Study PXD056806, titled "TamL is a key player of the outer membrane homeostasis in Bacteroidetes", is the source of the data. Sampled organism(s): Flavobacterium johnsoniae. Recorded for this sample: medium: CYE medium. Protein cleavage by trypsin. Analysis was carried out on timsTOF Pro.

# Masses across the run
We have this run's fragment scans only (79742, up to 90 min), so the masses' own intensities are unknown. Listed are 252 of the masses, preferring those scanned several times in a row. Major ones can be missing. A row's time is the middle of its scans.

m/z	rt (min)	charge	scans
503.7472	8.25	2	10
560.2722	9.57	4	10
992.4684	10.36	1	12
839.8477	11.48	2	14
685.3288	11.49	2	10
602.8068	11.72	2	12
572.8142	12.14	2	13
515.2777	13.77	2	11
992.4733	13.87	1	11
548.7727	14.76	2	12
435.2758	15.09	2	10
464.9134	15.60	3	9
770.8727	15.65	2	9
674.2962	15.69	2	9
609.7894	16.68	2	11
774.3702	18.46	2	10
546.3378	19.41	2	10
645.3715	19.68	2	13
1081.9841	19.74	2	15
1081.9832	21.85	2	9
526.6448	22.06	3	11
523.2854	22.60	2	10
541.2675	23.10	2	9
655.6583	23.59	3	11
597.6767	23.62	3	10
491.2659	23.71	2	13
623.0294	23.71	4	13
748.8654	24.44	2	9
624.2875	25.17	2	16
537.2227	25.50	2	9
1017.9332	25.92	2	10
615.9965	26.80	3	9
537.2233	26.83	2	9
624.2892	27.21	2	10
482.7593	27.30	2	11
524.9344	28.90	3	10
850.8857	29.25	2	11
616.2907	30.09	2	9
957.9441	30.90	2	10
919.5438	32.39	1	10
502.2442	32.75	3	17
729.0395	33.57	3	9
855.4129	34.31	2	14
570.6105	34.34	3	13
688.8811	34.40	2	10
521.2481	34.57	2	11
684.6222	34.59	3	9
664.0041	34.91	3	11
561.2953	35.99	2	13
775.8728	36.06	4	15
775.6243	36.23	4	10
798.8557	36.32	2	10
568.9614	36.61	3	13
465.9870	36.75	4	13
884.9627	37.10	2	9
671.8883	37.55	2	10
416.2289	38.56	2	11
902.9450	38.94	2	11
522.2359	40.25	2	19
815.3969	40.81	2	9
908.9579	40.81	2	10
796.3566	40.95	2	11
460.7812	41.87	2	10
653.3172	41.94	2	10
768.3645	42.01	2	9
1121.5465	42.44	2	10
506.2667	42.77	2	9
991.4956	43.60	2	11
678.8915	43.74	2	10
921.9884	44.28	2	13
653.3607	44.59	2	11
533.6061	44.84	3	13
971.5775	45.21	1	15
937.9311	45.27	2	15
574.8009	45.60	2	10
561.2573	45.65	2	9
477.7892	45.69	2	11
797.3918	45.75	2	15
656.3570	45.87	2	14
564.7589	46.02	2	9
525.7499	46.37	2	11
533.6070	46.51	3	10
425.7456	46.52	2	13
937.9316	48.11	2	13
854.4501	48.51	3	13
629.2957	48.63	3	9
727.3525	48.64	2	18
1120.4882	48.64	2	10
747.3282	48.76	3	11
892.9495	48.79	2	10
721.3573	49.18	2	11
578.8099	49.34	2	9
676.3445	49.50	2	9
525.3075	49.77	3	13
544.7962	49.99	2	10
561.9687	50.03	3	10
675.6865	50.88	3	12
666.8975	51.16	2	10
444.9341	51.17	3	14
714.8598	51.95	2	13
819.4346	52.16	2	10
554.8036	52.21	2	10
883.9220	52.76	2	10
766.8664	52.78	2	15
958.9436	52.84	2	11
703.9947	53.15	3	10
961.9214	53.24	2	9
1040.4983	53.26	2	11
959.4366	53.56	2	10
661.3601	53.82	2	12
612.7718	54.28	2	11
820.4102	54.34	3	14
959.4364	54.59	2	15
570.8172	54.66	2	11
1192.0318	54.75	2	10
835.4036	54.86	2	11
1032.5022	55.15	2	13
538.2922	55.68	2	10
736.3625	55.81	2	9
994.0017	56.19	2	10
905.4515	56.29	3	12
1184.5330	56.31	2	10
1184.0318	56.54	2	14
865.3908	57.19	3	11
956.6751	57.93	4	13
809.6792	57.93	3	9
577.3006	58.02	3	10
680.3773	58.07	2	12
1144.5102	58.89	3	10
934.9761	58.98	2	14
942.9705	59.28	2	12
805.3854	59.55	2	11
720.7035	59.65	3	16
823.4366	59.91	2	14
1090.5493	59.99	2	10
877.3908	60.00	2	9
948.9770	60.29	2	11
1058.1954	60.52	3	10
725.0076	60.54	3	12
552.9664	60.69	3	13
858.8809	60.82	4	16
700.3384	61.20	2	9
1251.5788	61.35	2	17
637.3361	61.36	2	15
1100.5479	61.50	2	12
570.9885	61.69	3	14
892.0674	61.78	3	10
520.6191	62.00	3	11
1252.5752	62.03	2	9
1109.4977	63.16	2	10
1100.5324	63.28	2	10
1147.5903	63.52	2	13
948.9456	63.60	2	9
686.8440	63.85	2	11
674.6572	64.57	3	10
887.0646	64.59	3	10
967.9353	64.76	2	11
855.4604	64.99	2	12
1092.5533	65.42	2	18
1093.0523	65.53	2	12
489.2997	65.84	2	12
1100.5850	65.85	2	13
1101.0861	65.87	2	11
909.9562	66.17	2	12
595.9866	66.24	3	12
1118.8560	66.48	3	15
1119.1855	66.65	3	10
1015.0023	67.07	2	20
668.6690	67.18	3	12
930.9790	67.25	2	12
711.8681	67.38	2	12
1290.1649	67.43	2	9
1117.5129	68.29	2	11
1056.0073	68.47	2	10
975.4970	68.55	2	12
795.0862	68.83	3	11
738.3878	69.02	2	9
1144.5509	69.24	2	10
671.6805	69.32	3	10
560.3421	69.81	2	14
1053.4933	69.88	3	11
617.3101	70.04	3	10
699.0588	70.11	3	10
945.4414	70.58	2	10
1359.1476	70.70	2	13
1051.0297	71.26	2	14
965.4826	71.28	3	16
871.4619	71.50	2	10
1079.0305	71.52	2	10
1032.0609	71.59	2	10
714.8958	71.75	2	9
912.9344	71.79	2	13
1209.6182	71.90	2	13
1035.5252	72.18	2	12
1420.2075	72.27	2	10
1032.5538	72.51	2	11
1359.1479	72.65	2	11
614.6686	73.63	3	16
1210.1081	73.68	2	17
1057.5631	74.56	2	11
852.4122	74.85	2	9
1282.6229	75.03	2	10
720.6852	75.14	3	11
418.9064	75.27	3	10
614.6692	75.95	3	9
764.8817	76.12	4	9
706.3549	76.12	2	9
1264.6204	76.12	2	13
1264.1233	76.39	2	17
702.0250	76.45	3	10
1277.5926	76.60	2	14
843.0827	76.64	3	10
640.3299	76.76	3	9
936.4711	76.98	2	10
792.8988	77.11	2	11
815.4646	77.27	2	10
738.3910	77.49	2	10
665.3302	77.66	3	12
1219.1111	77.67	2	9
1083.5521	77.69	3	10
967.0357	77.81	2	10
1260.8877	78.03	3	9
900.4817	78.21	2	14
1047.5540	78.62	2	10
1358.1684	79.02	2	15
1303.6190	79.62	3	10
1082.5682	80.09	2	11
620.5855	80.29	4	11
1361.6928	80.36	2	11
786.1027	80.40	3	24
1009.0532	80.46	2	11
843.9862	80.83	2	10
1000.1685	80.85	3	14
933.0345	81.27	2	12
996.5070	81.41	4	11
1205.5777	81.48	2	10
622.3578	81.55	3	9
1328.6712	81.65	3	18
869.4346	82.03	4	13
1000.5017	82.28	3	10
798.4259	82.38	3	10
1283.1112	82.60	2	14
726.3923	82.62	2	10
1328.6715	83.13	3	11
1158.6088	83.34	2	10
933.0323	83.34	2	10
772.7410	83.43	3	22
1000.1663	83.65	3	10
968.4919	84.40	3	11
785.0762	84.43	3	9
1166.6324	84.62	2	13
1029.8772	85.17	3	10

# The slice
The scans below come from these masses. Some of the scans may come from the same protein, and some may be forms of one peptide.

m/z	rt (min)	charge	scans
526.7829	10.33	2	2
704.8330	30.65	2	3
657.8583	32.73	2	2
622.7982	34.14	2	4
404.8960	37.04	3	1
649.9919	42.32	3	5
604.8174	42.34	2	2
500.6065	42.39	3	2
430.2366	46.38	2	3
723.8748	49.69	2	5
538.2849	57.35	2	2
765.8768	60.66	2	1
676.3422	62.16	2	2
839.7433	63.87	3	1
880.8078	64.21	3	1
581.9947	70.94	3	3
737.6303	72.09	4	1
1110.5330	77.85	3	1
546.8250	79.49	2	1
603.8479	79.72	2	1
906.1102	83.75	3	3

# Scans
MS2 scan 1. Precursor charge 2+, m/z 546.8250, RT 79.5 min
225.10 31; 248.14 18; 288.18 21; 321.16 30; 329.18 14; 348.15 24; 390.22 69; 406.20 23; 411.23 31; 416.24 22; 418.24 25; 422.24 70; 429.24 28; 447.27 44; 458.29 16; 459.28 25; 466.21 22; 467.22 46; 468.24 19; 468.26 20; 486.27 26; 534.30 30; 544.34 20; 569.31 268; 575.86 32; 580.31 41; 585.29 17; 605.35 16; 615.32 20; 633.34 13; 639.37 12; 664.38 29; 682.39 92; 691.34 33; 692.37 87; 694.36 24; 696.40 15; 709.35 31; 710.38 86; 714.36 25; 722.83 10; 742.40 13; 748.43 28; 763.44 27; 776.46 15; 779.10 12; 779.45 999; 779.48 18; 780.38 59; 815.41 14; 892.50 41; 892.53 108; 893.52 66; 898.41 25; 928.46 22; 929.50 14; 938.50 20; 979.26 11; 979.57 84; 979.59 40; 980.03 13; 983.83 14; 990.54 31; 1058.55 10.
Fragment annotation:
422.24: y4
569.31: y5
682.39: y6
779.45: y7
390.22: y7 2+
892.53: y8
979.57: y9
486.27: int. PIFAG
633.34: int. PIFAGF
Leading candidate: LSLPIFAGFK, 0.50; else LSLPLFAGFK, 0.50
From: Outer membrane protein TolC (SAMN05444388_102476, A0A1M5JCZ8)

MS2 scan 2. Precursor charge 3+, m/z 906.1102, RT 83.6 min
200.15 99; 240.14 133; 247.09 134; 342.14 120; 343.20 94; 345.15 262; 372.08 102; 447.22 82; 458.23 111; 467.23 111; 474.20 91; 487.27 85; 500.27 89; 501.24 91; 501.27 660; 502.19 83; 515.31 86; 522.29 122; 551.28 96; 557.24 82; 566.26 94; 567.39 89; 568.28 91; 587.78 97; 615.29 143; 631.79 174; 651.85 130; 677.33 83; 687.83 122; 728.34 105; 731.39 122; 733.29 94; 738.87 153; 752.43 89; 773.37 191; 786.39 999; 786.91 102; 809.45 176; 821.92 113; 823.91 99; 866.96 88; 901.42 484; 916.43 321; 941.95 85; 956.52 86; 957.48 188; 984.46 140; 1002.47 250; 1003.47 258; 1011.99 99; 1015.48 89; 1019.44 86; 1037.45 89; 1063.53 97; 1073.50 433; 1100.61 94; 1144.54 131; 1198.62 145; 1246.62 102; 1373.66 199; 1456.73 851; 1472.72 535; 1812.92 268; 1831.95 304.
Fragment annotation: none made
Leading candidate: no reliable match
Part of the spectrum fits: NMVTGAAQMDGAILVVAATDGPMPQTR [z=3] - y4 501.27, y7 786.39, y8 901.42, y9 1002.47, y10 1073.50, y11 1144.54, b15 1472.72

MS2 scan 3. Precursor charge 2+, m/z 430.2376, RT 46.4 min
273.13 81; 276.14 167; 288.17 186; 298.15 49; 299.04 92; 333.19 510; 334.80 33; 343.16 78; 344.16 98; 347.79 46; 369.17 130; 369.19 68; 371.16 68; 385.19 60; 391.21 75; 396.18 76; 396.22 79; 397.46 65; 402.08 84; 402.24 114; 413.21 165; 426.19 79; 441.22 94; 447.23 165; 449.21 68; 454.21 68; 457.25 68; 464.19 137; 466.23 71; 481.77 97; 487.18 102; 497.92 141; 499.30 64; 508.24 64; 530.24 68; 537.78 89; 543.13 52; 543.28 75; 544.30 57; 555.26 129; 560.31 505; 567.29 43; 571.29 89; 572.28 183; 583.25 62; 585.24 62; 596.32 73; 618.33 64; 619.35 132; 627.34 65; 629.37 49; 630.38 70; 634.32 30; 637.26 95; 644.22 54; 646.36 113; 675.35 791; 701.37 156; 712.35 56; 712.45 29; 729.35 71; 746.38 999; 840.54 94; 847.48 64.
Fragment annotation:
333.19: y2
447.23: y3
560.31: y4
675.35: y5
746.38: y6
729.35: y6-NH3
Leading candidate: LADLNWK, 0.99
From: UPF0246 protein Fjoh_4905 (Fjoh_4905, A5FA67)

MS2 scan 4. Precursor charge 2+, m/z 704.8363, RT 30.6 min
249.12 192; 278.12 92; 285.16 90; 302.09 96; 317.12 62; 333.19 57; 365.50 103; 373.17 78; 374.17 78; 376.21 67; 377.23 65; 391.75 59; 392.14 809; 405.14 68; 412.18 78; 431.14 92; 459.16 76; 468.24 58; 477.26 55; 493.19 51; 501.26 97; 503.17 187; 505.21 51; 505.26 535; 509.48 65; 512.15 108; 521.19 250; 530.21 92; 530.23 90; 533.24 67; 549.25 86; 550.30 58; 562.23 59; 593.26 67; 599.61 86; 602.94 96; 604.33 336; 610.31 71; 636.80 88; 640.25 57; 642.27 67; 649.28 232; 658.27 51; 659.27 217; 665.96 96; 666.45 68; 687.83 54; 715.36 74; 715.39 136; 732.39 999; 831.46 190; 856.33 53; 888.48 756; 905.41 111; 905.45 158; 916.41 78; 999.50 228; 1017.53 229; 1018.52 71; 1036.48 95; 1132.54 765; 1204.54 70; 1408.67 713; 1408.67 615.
Fragment annotation:
376.21: y4
505.26: y5
604.33: y6
732.39: y7
831.46: y8
888.48: y9
1017.53: y10
1132.54: y11
392.14: b3
521.19: b4
715.36: y7-NH3
999.50: y10-H2O
503.17: b4-H2O
659.27: b6-H2O
249.12: a2
493.19: a4
431.14: int. EDEG
Leading candidate: FEDEGVQVETGAK, 0.99
From: Hypothetical lipoprotein (Fjoh_1435, A5FK08)

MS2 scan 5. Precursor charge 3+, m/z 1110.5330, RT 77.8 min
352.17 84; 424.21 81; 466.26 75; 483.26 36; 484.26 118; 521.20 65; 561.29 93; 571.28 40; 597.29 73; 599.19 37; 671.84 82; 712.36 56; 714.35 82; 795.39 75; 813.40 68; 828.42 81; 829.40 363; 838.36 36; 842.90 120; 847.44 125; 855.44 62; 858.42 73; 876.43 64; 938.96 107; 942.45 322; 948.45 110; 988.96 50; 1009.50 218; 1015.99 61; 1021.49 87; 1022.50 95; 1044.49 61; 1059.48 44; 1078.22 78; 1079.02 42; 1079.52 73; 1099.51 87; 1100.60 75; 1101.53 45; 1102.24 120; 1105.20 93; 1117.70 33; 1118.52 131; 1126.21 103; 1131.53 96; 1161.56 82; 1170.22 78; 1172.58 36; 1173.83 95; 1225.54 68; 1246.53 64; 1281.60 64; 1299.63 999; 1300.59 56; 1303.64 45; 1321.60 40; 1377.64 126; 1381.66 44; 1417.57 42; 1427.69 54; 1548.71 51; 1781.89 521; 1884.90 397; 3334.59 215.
Fragment annotation: none made
Leading candidate: no reliable match

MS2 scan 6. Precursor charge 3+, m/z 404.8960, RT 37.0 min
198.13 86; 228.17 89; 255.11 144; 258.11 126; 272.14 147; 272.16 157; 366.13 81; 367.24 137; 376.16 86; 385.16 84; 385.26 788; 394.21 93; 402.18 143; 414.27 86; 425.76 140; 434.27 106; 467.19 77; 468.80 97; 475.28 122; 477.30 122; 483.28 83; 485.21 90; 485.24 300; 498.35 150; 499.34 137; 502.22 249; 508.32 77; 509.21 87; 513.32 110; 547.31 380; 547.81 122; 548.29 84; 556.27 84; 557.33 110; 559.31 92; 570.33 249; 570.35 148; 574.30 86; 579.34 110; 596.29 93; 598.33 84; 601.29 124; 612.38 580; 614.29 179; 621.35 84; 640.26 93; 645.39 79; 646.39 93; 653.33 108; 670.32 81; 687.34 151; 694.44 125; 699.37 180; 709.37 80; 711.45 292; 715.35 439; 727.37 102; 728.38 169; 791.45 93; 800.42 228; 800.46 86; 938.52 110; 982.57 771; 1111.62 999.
Fragment annotation:
385.26: y3
498.35: y4
612.38: y5
711.45: y6
434.27: y7 2+
982.57: y8
1111.62: y9
502.22: b4
601.29: b5
715.35: b6
367.24: y3-H2O
694.44: y6-NH3
425.76: y7-NH3 2+
483.28: y8-NH3 2+
547.31: y9-H2O 2+
547.81: y9-NH3 2+
687.34: a6
485.24: int. DRVN
Leading candidate: TEDRVNLPIR, 0.99
From: Hypothetical lipoprotein (Fjoh_1435, A5FK08)

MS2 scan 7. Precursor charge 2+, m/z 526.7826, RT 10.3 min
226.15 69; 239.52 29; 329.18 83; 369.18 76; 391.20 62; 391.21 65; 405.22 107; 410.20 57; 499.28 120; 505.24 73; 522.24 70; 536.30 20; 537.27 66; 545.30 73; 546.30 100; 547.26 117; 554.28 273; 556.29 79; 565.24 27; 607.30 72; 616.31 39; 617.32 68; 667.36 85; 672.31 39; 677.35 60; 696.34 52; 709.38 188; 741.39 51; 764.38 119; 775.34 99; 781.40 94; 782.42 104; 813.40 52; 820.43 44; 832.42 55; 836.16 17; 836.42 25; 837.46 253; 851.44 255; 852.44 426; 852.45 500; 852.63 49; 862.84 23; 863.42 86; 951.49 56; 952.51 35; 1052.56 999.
Fragment annotation:
554.28: y4
667.36: y5
781.40: y6
391.21: y6 2+
852.44: y7
499.28: b5
764.38: y6-NH3
369.18: b4-NH3
1052.56: p
Leading candidate: SIANIQHNR, 0.99
From: Formiminoglutamase (SAMN05444388_10242, A0A1M5ICE9)

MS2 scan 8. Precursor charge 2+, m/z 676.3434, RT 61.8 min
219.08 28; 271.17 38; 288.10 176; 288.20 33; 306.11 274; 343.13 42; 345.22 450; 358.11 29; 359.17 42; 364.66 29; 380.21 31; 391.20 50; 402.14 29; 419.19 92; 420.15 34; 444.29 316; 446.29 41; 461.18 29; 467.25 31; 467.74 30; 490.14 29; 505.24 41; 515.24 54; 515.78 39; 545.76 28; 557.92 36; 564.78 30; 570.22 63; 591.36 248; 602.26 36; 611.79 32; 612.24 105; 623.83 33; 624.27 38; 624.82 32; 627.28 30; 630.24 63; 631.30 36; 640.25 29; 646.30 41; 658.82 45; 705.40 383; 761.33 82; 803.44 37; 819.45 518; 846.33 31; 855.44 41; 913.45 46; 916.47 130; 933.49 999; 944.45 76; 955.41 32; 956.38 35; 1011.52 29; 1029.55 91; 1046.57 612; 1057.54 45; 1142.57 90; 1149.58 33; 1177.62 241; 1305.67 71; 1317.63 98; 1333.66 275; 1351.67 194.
Fragment annotation: none made
Leading candidate: none found

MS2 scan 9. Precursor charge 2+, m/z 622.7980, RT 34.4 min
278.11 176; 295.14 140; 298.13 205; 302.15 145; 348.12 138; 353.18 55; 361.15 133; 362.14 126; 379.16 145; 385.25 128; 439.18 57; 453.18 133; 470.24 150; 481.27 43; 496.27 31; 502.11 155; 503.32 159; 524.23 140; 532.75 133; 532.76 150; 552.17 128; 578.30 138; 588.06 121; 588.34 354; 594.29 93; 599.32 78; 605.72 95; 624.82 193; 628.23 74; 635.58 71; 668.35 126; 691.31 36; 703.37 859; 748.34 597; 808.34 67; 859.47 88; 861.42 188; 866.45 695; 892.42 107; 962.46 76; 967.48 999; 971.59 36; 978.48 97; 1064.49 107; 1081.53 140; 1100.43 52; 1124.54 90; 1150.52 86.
Fragment annotation:
588.34: y5
703.37: y6
866.45: y7
967.48: y8
1081.53: y9
278.11: b2
379.16: b3
1064.49: y9-NH3
532.75: y9-NH3 2+
361.15: b3-H2O
362.14: b3-NH3
Leading candidate: YNTYDSVNIR, 0.99
From: Formiminoglutamase (SAMN05444388_10242, A0A1M5ICE9)
Likely also present: IVATLGPAC[Carbamidomethyl]STR [z=2] - y6 691.31, y7 748.34, y8 861.42, y9 962.46

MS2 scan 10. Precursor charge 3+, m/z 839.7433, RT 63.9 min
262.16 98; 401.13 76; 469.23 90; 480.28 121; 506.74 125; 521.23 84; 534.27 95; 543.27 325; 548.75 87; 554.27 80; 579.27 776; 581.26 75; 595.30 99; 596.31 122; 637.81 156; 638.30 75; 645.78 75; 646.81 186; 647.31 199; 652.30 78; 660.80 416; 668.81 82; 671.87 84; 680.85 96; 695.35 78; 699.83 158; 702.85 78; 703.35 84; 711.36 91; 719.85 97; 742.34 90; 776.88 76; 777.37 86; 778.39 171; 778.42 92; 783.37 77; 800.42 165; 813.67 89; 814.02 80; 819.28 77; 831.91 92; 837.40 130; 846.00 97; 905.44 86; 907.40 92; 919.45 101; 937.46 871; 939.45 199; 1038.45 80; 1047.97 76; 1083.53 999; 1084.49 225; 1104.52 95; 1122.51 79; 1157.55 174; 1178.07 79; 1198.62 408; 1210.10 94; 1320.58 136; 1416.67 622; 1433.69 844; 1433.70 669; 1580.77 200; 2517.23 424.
Fragment annotation:
480.28: y4
595.30: y5
937.46: y8
469.23: y8 2+
680.85: y11 2+
1038.45: y17 2+
800.42: b7
1157.55: b10
579.27: b10 2+
1320.58: b11
660.80: b11 2+
1433.69: b12
1580.77: b13
1047.97: b18 2+
1104.52: b19 2+
919.45: y8-H2O
783.37: b7-NH3
652.30: b11-NH3 2+
1416.67: b12-NH3
831.91: b14-NH3 2+
Leading candidate: VTIKDDQNNEYLFVENN[Deamidated]GIYK, 0.90
From: Hypothetical lipoprotein (Fjoh_1435, A5FK08)

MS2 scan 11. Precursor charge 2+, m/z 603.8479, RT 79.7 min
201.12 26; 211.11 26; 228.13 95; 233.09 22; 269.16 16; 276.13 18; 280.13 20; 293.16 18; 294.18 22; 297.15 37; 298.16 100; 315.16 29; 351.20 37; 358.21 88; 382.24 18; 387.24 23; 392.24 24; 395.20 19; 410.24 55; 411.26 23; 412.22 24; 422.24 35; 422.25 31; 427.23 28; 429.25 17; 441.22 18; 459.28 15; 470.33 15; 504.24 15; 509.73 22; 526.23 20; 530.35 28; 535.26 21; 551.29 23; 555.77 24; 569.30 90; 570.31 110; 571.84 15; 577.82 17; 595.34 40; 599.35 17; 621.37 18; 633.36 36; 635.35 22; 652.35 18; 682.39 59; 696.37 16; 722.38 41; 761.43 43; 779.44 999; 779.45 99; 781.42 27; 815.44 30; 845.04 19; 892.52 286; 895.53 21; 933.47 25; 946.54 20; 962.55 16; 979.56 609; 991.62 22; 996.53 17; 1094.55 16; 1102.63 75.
Fragment annotation:
294.18: y2
351.20: y3
422.24: y4
569.30: y5
682.39: y6
779.45: y7
892.52: y8
979.56: y9
228.13: b2
315.16: b3
962.55: y9-NH3
211.11: b2-NH3
297.15: b3-H2O
410.24: b4-H2O
621.37: b6-NH3
595.34: p-NH3 2+
358.21: int. PIF
411.26: int. LSLP
Leading candidate: NLSLPIFAGFK, 0.50; else NLSLPLFAGFK, 0.50
From: Outer membrane protein TolC (SAMN05444388_102476, A0A1M5JCZ8)

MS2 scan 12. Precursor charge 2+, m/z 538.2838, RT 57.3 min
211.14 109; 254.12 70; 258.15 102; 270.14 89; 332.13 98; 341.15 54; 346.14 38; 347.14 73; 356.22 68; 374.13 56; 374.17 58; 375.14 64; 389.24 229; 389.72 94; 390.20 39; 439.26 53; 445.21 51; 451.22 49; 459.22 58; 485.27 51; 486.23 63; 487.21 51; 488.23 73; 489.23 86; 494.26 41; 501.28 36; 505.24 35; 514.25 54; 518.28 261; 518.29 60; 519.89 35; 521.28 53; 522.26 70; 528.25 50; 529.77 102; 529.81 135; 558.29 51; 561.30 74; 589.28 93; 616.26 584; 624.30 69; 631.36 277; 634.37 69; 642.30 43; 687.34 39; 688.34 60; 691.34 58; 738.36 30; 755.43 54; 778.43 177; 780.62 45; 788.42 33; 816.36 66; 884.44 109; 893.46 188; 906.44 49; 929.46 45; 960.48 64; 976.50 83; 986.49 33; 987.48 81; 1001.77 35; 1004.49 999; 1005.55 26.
Fragment annotation:
389.24: y3
518.28: y4
631.36: y5
778.43: y6
389.72: y6 2+
893.46: y7
976.50: y8
445.21: b4
558.29: b5
687.34: b6
929.46: b8
258.15: y2-H2O
270.14: a3
529.77: p-NH3 2+
346.14: int. T[Dehydrated]DF
390.20: int. FIE
459.22: int. T[Dehydrated]DFI
Leading candidate: VT[Dehydrated]DFIELEK, 0.90
From: Outer membrane protein TolC (SAMN05444388_102476, A0A1M5JCZ8)

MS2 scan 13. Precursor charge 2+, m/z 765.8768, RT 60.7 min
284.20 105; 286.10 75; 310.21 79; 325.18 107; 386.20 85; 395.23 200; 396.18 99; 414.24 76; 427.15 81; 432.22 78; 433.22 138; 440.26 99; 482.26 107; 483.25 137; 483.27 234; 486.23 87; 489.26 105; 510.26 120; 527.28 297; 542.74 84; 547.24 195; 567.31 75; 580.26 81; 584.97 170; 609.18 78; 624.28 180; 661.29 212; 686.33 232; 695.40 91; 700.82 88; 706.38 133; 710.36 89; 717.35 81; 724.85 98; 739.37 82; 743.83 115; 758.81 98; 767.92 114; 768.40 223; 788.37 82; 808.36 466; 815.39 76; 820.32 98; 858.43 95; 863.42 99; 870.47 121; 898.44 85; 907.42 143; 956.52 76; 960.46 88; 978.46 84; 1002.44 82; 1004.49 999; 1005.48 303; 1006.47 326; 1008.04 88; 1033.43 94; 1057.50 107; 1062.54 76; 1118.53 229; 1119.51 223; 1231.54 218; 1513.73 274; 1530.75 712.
Fragment annotation:
432.22: y3
547.24: y4
661.29: y5
808.36: y6
907.42: y7
1118.53: y9
624.28: y10 2+
284.20: b3
527.28: b5
870.47: b8
700.82: y12-NH3 2+
395.23: b4-H2O
510.26: b5-NH3
706.38: b7-NH3
1530.75: p
Leading candidate: LGLENPVFNDEQR, 0.99
From: NAD(P)-binding domain-containing protein (SAMN05444388_102602, A0A1M6WLM5)

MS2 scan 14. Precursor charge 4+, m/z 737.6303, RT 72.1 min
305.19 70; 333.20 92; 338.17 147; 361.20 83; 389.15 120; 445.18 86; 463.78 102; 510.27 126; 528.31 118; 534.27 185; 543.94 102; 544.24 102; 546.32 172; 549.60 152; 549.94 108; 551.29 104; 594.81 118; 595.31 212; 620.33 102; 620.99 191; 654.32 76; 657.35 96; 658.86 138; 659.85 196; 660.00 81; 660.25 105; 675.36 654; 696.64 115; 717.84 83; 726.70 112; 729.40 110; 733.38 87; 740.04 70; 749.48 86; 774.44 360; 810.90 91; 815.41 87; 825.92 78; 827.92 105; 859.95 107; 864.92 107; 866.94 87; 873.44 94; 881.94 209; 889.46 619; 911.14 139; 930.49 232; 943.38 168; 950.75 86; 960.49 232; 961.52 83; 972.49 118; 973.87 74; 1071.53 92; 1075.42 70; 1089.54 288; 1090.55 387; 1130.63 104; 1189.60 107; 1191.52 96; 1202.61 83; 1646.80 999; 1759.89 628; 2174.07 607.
Fragment annotation:
546.32: y5
675.36: y6
774.44: y7
889.46: y8
960.49: y9
1089.54: y10
594.81: y11 2+
1130.63: b10
1646.80: b15
549.60: b15 3+
1759.89: b16
620.33: b17 3+
2174.07: b20
528.31: y5-H2O
657.35: y6-H2O
1071.53: y10-H2O
864.92: y16-H2O 2+
815.41: b15-NH3 2+
733.38: p-NH3 4+
1090.55: y10 13C
Leading candidate: LVKDKFDNGLADTNDLVEADVEQLSAK, 0.90
From: Outer membrane protein TolC (SAMN05444388_102476, A0A1M5JCZ8)

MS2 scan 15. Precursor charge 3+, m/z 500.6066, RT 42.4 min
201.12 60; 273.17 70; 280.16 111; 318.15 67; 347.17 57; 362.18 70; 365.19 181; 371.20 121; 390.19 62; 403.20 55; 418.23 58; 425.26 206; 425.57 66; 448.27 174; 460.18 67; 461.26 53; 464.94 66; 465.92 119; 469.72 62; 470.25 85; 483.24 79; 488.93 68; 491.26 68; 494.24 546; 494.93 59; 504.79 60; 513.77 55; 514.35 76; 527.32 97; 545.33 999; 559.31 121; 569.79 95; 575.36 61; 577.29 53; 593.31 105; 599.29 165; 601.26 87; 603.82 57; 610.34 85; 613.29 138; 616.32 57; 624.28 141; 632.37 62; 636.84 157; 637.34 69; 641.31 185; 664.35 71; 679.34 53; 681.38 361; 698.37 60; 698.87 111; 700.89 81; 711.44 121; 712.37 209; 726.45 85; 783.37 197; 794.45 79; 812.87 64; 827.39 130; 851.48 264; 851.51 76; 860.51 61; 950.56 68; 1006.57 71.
Fragment annotation:
448.27: y4
545.33: y5
273.17: y5 2+
1006.57: y8
636.84: y10 2+
365.19: b3
494.24: b4
641.31: b5
827.39: b6
577.29: b9 2+
527.32: y5-H2O
559.31: y9-H2O 2+
624.28: b5-NH3
469.72: b7-NH3 2+
494.93: p-NH3 3+
Leading candidate: NLHEFWKPTVTK, 0.99
From: UPF0246 protein Fjoh_4905 (Fjoh_4905, A5FA67)

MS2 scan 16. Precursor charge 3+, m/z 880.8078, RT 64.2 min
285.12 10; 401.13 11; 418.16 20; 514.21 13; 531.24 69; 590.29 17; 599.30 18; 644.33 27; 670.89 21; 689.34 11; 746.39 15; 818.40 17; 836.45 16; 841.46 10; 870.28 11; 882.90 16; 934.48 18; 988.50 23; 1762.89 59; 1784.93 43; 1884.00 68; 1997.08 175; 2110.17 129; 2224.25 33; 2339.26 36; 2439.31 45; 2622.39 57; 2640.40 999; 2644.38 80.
Fragment annotation:
670.89: y11 2+
1784.93: y15
1884.00: y16
1997.08: y17
2110.17: y18
2439.31: y21
418.16: b4
531.24: b5
644.33: b6
285.12: b3-H2O
401.13: b4-NH3
514.21: b5-NH3
2640.40: p
Leading candidate: NSTDIILVNTNDKTEDRVNLPIR, 0.90
From: Hypothetical lipoprotein (Fjoh_1435, A5FK08)

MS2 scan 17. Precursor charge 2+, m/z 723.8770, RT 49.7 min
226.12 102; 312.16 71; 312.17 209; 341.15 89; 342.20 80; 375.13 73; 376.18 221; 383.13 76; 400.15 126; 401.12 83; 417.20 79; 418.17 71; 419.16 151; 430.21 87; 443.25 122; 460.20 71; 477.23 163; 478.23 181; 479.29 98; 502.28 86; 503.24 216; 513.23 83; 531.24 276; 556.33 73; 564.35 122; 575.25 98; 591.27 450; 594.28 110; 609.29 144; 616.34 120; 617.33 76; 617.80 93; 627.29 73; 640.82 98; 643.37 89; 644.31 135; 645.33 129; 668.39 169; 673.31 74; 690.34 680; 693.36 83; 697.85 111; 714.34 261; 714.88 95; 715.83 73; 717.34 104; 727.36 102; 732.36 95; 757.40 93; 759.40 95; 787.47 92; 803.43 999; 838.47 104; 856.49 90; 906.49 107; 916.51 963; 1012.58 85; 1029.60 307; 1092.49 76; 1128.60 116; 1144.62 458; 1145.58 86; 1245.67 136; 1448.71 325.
Compared with scan 16, this peptide measures about 1193.66 Da lighter. Recurring here: that scan's b5. Moved by the same mass: scan 16's y15 to 591.27 (y5 here), y16 to 690.34 (y6 here), y17 to 803.43 (y7 here), y18 to 916.51 (y8 here), y21 to 1245.67 (y11 here).
Fragment annotation:
376.18: y3
477.23: y4
591.27: y5
690.34: y6
803.43: y7
916.51: y8
1029.60: y9
1144.62: y10
1245.67: y11
531.24: b5
757.40: b7
856.49: b8
460.20: y4-NH3
673.31: y6-NH3
1012.58: y9-NH3
400.15: b4-H2O
513.23: b5-H2O
627.29: b6-NH3
838.47: b8-H2O
714.88: p-H2O 2+
Leading candidate: NSTDIILVNTNDK, 0.99
From: Hypothetical lipoprotein (Fjoh_1435, A5FK08)

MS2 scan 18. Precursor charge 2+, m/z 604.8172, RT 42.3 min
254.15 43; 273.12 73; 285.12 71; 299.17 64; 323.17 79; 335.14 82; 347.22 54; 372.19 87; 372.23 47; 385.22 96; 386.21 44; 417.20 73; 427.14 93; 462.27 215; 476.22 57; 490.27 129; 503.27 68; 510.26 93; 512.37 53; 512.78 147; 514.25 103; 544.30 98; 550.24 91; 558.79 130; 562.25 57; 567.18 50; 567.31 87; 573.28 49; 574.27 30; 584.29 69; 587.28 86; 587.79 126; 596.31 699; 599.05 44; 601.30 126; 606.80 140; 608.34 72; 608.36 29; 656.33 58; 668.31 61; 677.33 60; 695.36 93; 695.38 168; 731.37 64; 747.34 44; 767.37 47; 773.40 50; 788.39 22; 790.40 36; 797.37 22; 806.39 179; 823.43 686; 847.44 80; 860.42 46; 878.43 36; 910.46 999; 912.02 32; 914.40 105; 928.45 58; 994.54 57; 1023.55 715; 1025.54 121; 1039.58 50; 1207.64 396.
Fragment annotation:
347.22: y3
608.34: y5
695.38: y6
823.43: y7
910.46: y8
1023.55: y9
299.17: b3
386.21: b4
514.25: b5
601.30: b6
503.27: y9-H2O 2+
567.31: y10-H2O 2+
596.31: p-NH3 2+
Leading candidate: GQLSQSFNLSK, 0.99
From: Outer membrane protein TolC (SAMN05444388_102476, A0A1M5JCZ8)

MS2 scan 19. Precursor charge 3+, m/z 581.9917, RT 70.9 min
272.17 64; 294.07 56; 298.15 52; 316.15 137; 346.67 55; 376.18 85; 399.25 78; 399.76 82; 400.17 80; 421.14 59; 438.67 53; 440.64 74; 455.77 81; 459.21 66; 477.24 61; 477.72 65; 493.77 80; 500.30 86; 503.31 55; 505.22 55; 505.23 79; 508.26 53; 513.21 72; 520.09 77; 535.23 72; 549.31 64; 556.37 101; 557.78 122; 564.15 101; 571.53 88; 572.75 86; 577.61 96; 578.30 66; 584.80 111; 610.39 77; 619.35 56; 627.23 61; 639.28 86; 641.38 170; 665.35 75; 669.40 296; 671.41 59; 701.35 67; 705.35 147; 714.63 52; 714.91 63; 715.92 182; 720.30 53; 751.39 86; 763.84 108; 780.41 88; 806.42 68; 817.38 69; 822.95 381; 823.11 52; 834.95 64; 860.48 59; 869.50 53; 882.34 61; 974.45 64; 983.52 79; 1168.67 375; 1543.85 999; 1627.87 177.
Fragment annotation:
272.17: y2
669.40: y6
399.25: y7 2+
1168.67: y10
641.38: y11 2+
714.91: y12 2+
1543.85: y13
822.95: y14 2+
316.15: b3
705.35: b6
1627.87: y14-NH3
477.24: int. TDFI
Leading candidate: VTDFIELEKNGIIPR, 0.99
From: Outer membrane protein TolC (SAMN05444388_102476, A0A1M5JCZ8)

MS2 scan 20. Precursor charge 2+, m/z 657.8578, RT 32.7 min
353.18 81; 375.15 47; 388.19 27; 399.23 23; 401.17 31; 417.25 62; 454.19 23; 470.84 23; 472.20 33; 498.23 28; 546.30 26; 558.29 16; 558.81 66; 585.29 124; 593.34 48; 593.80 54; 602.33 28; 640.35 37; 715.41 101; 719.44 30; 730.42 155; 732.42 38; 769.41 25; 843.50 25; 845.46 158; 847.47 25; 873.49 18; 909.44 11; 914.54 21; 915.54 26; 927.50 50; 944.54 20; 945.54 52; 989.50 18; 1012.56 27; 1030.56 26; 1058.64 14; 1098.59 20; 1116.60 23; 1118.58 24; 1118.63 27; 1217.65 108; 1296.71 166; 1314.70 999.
Fragment annotation:
417.25: y3
546.30: y4
730.42: y6
843.50: y7
914.54: y8
1116.60: y10
558.81: y10 2+
1217.65: y11
401.17: b4
472.20: b5
585.29: b6
769.41: b8
1012.56: y9-NH3
1098.59: y10-H2O
454.19: b5-H2O
1314.70: p
375.15: int. TSDA
Leading candidate: PTSDALALENRK, 0.99
From: Outer membrane protein TolC (SAMN05444388_102476, A0A1M5JCZ8)

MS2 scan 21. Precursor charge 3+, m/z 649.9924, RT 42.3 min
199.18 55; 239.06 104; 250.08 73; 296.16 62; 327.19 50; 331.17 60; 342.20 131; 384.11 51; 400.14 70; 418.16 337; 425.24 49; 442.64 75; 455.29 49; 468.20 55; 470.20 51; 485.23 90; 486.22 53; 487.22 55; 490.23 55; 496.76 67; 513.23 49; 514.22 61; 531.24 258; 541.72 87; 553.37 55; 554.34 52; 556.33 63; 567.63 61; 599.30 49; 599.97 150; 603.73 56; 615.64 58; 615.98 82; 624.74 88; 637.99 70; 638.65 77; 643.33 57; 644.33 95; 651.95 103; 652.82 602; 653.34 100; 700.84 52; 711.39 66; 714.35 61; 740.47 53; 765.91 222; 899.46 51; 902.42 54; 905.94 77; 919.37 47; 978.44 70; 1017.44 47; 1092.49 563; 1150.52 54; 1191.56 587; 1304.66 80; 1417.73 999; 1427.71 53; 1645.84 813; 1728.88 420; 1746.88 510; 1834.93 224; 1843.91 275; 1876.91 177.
Against scan 17, this peptide measures about 501.22 Da heavier. The peaks in common include that scan's b5. Shifted by that mass: that scan's y5 to 1092.49 (y9 here), y6 to 1191.56 (y10 here), y8 to 1417.73 (y12 here), y10 to 1645.84 (y14 here), y11 to 1746.88 (y15 here).
Fragment annotation:
1092.49: y9
1191.56: y10
652.82: y11 2+
1417.73: y12
765.91: y13 2+
1645.84: y14
1746.88: y15
418.16: b4
531.24: b5
644.33: b6
1728.88: y15-H2O
513.23: b5-H2O
514.22: b5-NH3
342.20: int. DII
455.29: int. DIIL
Leading candidate: NSTDIILVNTNDKTEDR, 0.99
From: Hypothetical lipoprotein (Fjoh_1435, A5FK08)

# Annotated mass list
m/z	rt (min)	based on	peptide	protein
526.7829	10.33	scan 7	SIANIQHNR	Formiminoglutamase (A0A1M5ICE9)
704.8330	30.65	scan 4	FEDEGVQVETGAK	Hypothetical lipoprotein (A5FK08)
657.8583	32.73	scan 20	PTSDALALENRK	Outer membrane protein TolC (A0A1M5JCZ8)
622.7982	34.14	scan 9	YNTYDSVNIR	Formiminoglutamase (A0A1M5ICE9)
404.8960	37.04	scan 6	TEDRVNLPIR	Hypothetical lipoprotein (A5FK08)
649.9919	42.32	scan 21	NSTDIILVNTNDKTEDR	Hypothetical lipoprotein (A5FK08)
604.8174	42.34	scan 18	GQLSQSFNLSK	Outer membrane protein TolC (A0A1M5JCZ8)
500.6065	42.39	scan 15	NLHEFWKPTVTK	Fjoh_4905
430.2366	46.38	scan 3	LADLNWK	Fjoh_4905
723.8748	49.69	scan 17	NSTDIILVNTNDK	Hypothetical lipoprotein (A5FK08)
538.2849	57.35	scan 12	VT[Dehydrated]DFIELEK	Outer membrane protein TolC (A0A1M5JCZ8)
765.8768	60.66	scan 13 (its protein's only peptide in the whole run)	LGLENPVFNDEQR	NAD(P)-binding domain-containing protein (A0A1M6WLM5) (rests on one peptide)
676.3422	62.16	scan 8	unassigned	-
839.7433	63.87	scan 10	VTIKDDQNNEYLFVENN[Deamidated]GIYK	Hypothetical lipoprotein (A5FK08)
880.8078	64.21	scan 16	NSTDIILVNTNDKTEDRVNLPIR	Hypothetical lipoprotein (A5FK08)
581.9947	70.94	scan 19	VTDFIELEKNGIIPR	Outer membrane protein TolC (A0A1M5JCZ8)
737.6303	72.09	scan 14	LVKDKFDNGLADTNDLVEADVEQLSAK	Outer membrane protein TolC (A0A1M5JCZ8)
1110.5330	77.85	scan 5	unassigned	-
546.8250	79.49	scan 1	LSLPIFAGFK (I or L uncertain)	Outer membrane protein TolC (A0A1M5JCZ8)
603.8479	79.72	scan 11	NLSLPIFAGFK (I or L uncertain)	Outer membrane protein TolC (A0A1M5JCZ8)
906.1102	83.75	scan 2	unassigned	-

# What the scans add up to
- Scans 1, 11, 12, 14, 18, 19 and 20: 7 peptides of Outer membrane protein TolC (SAMN05444388_102476, A0A1M5JCZ8). These scans cover residues 105-115, 173-187, 246-257, 380-406 and 428-438 of its 439 residues.
- Scans 3 and 15: 2 peptides of UPF0246 protein Fjoh_4905 (Fjoh_4905, A5FA67). These scans cover residues 56-62 and 142-153 of its 252 residues.
- Scans 4, 6, 10, 16, 17 and 21: 6 peptides of Hypothetical lipoprotein (Fjoh_1435, A5FK08). These scans cover residues 60-93 and 209-231 of its 391 residues.
- Scans 7 and 9: 2 peptides of Formiminoglutamase (SAMN05444388_10242, A0A1M5ICE9). These scans cover residues 79-87 and 235-244 of its 348 residues.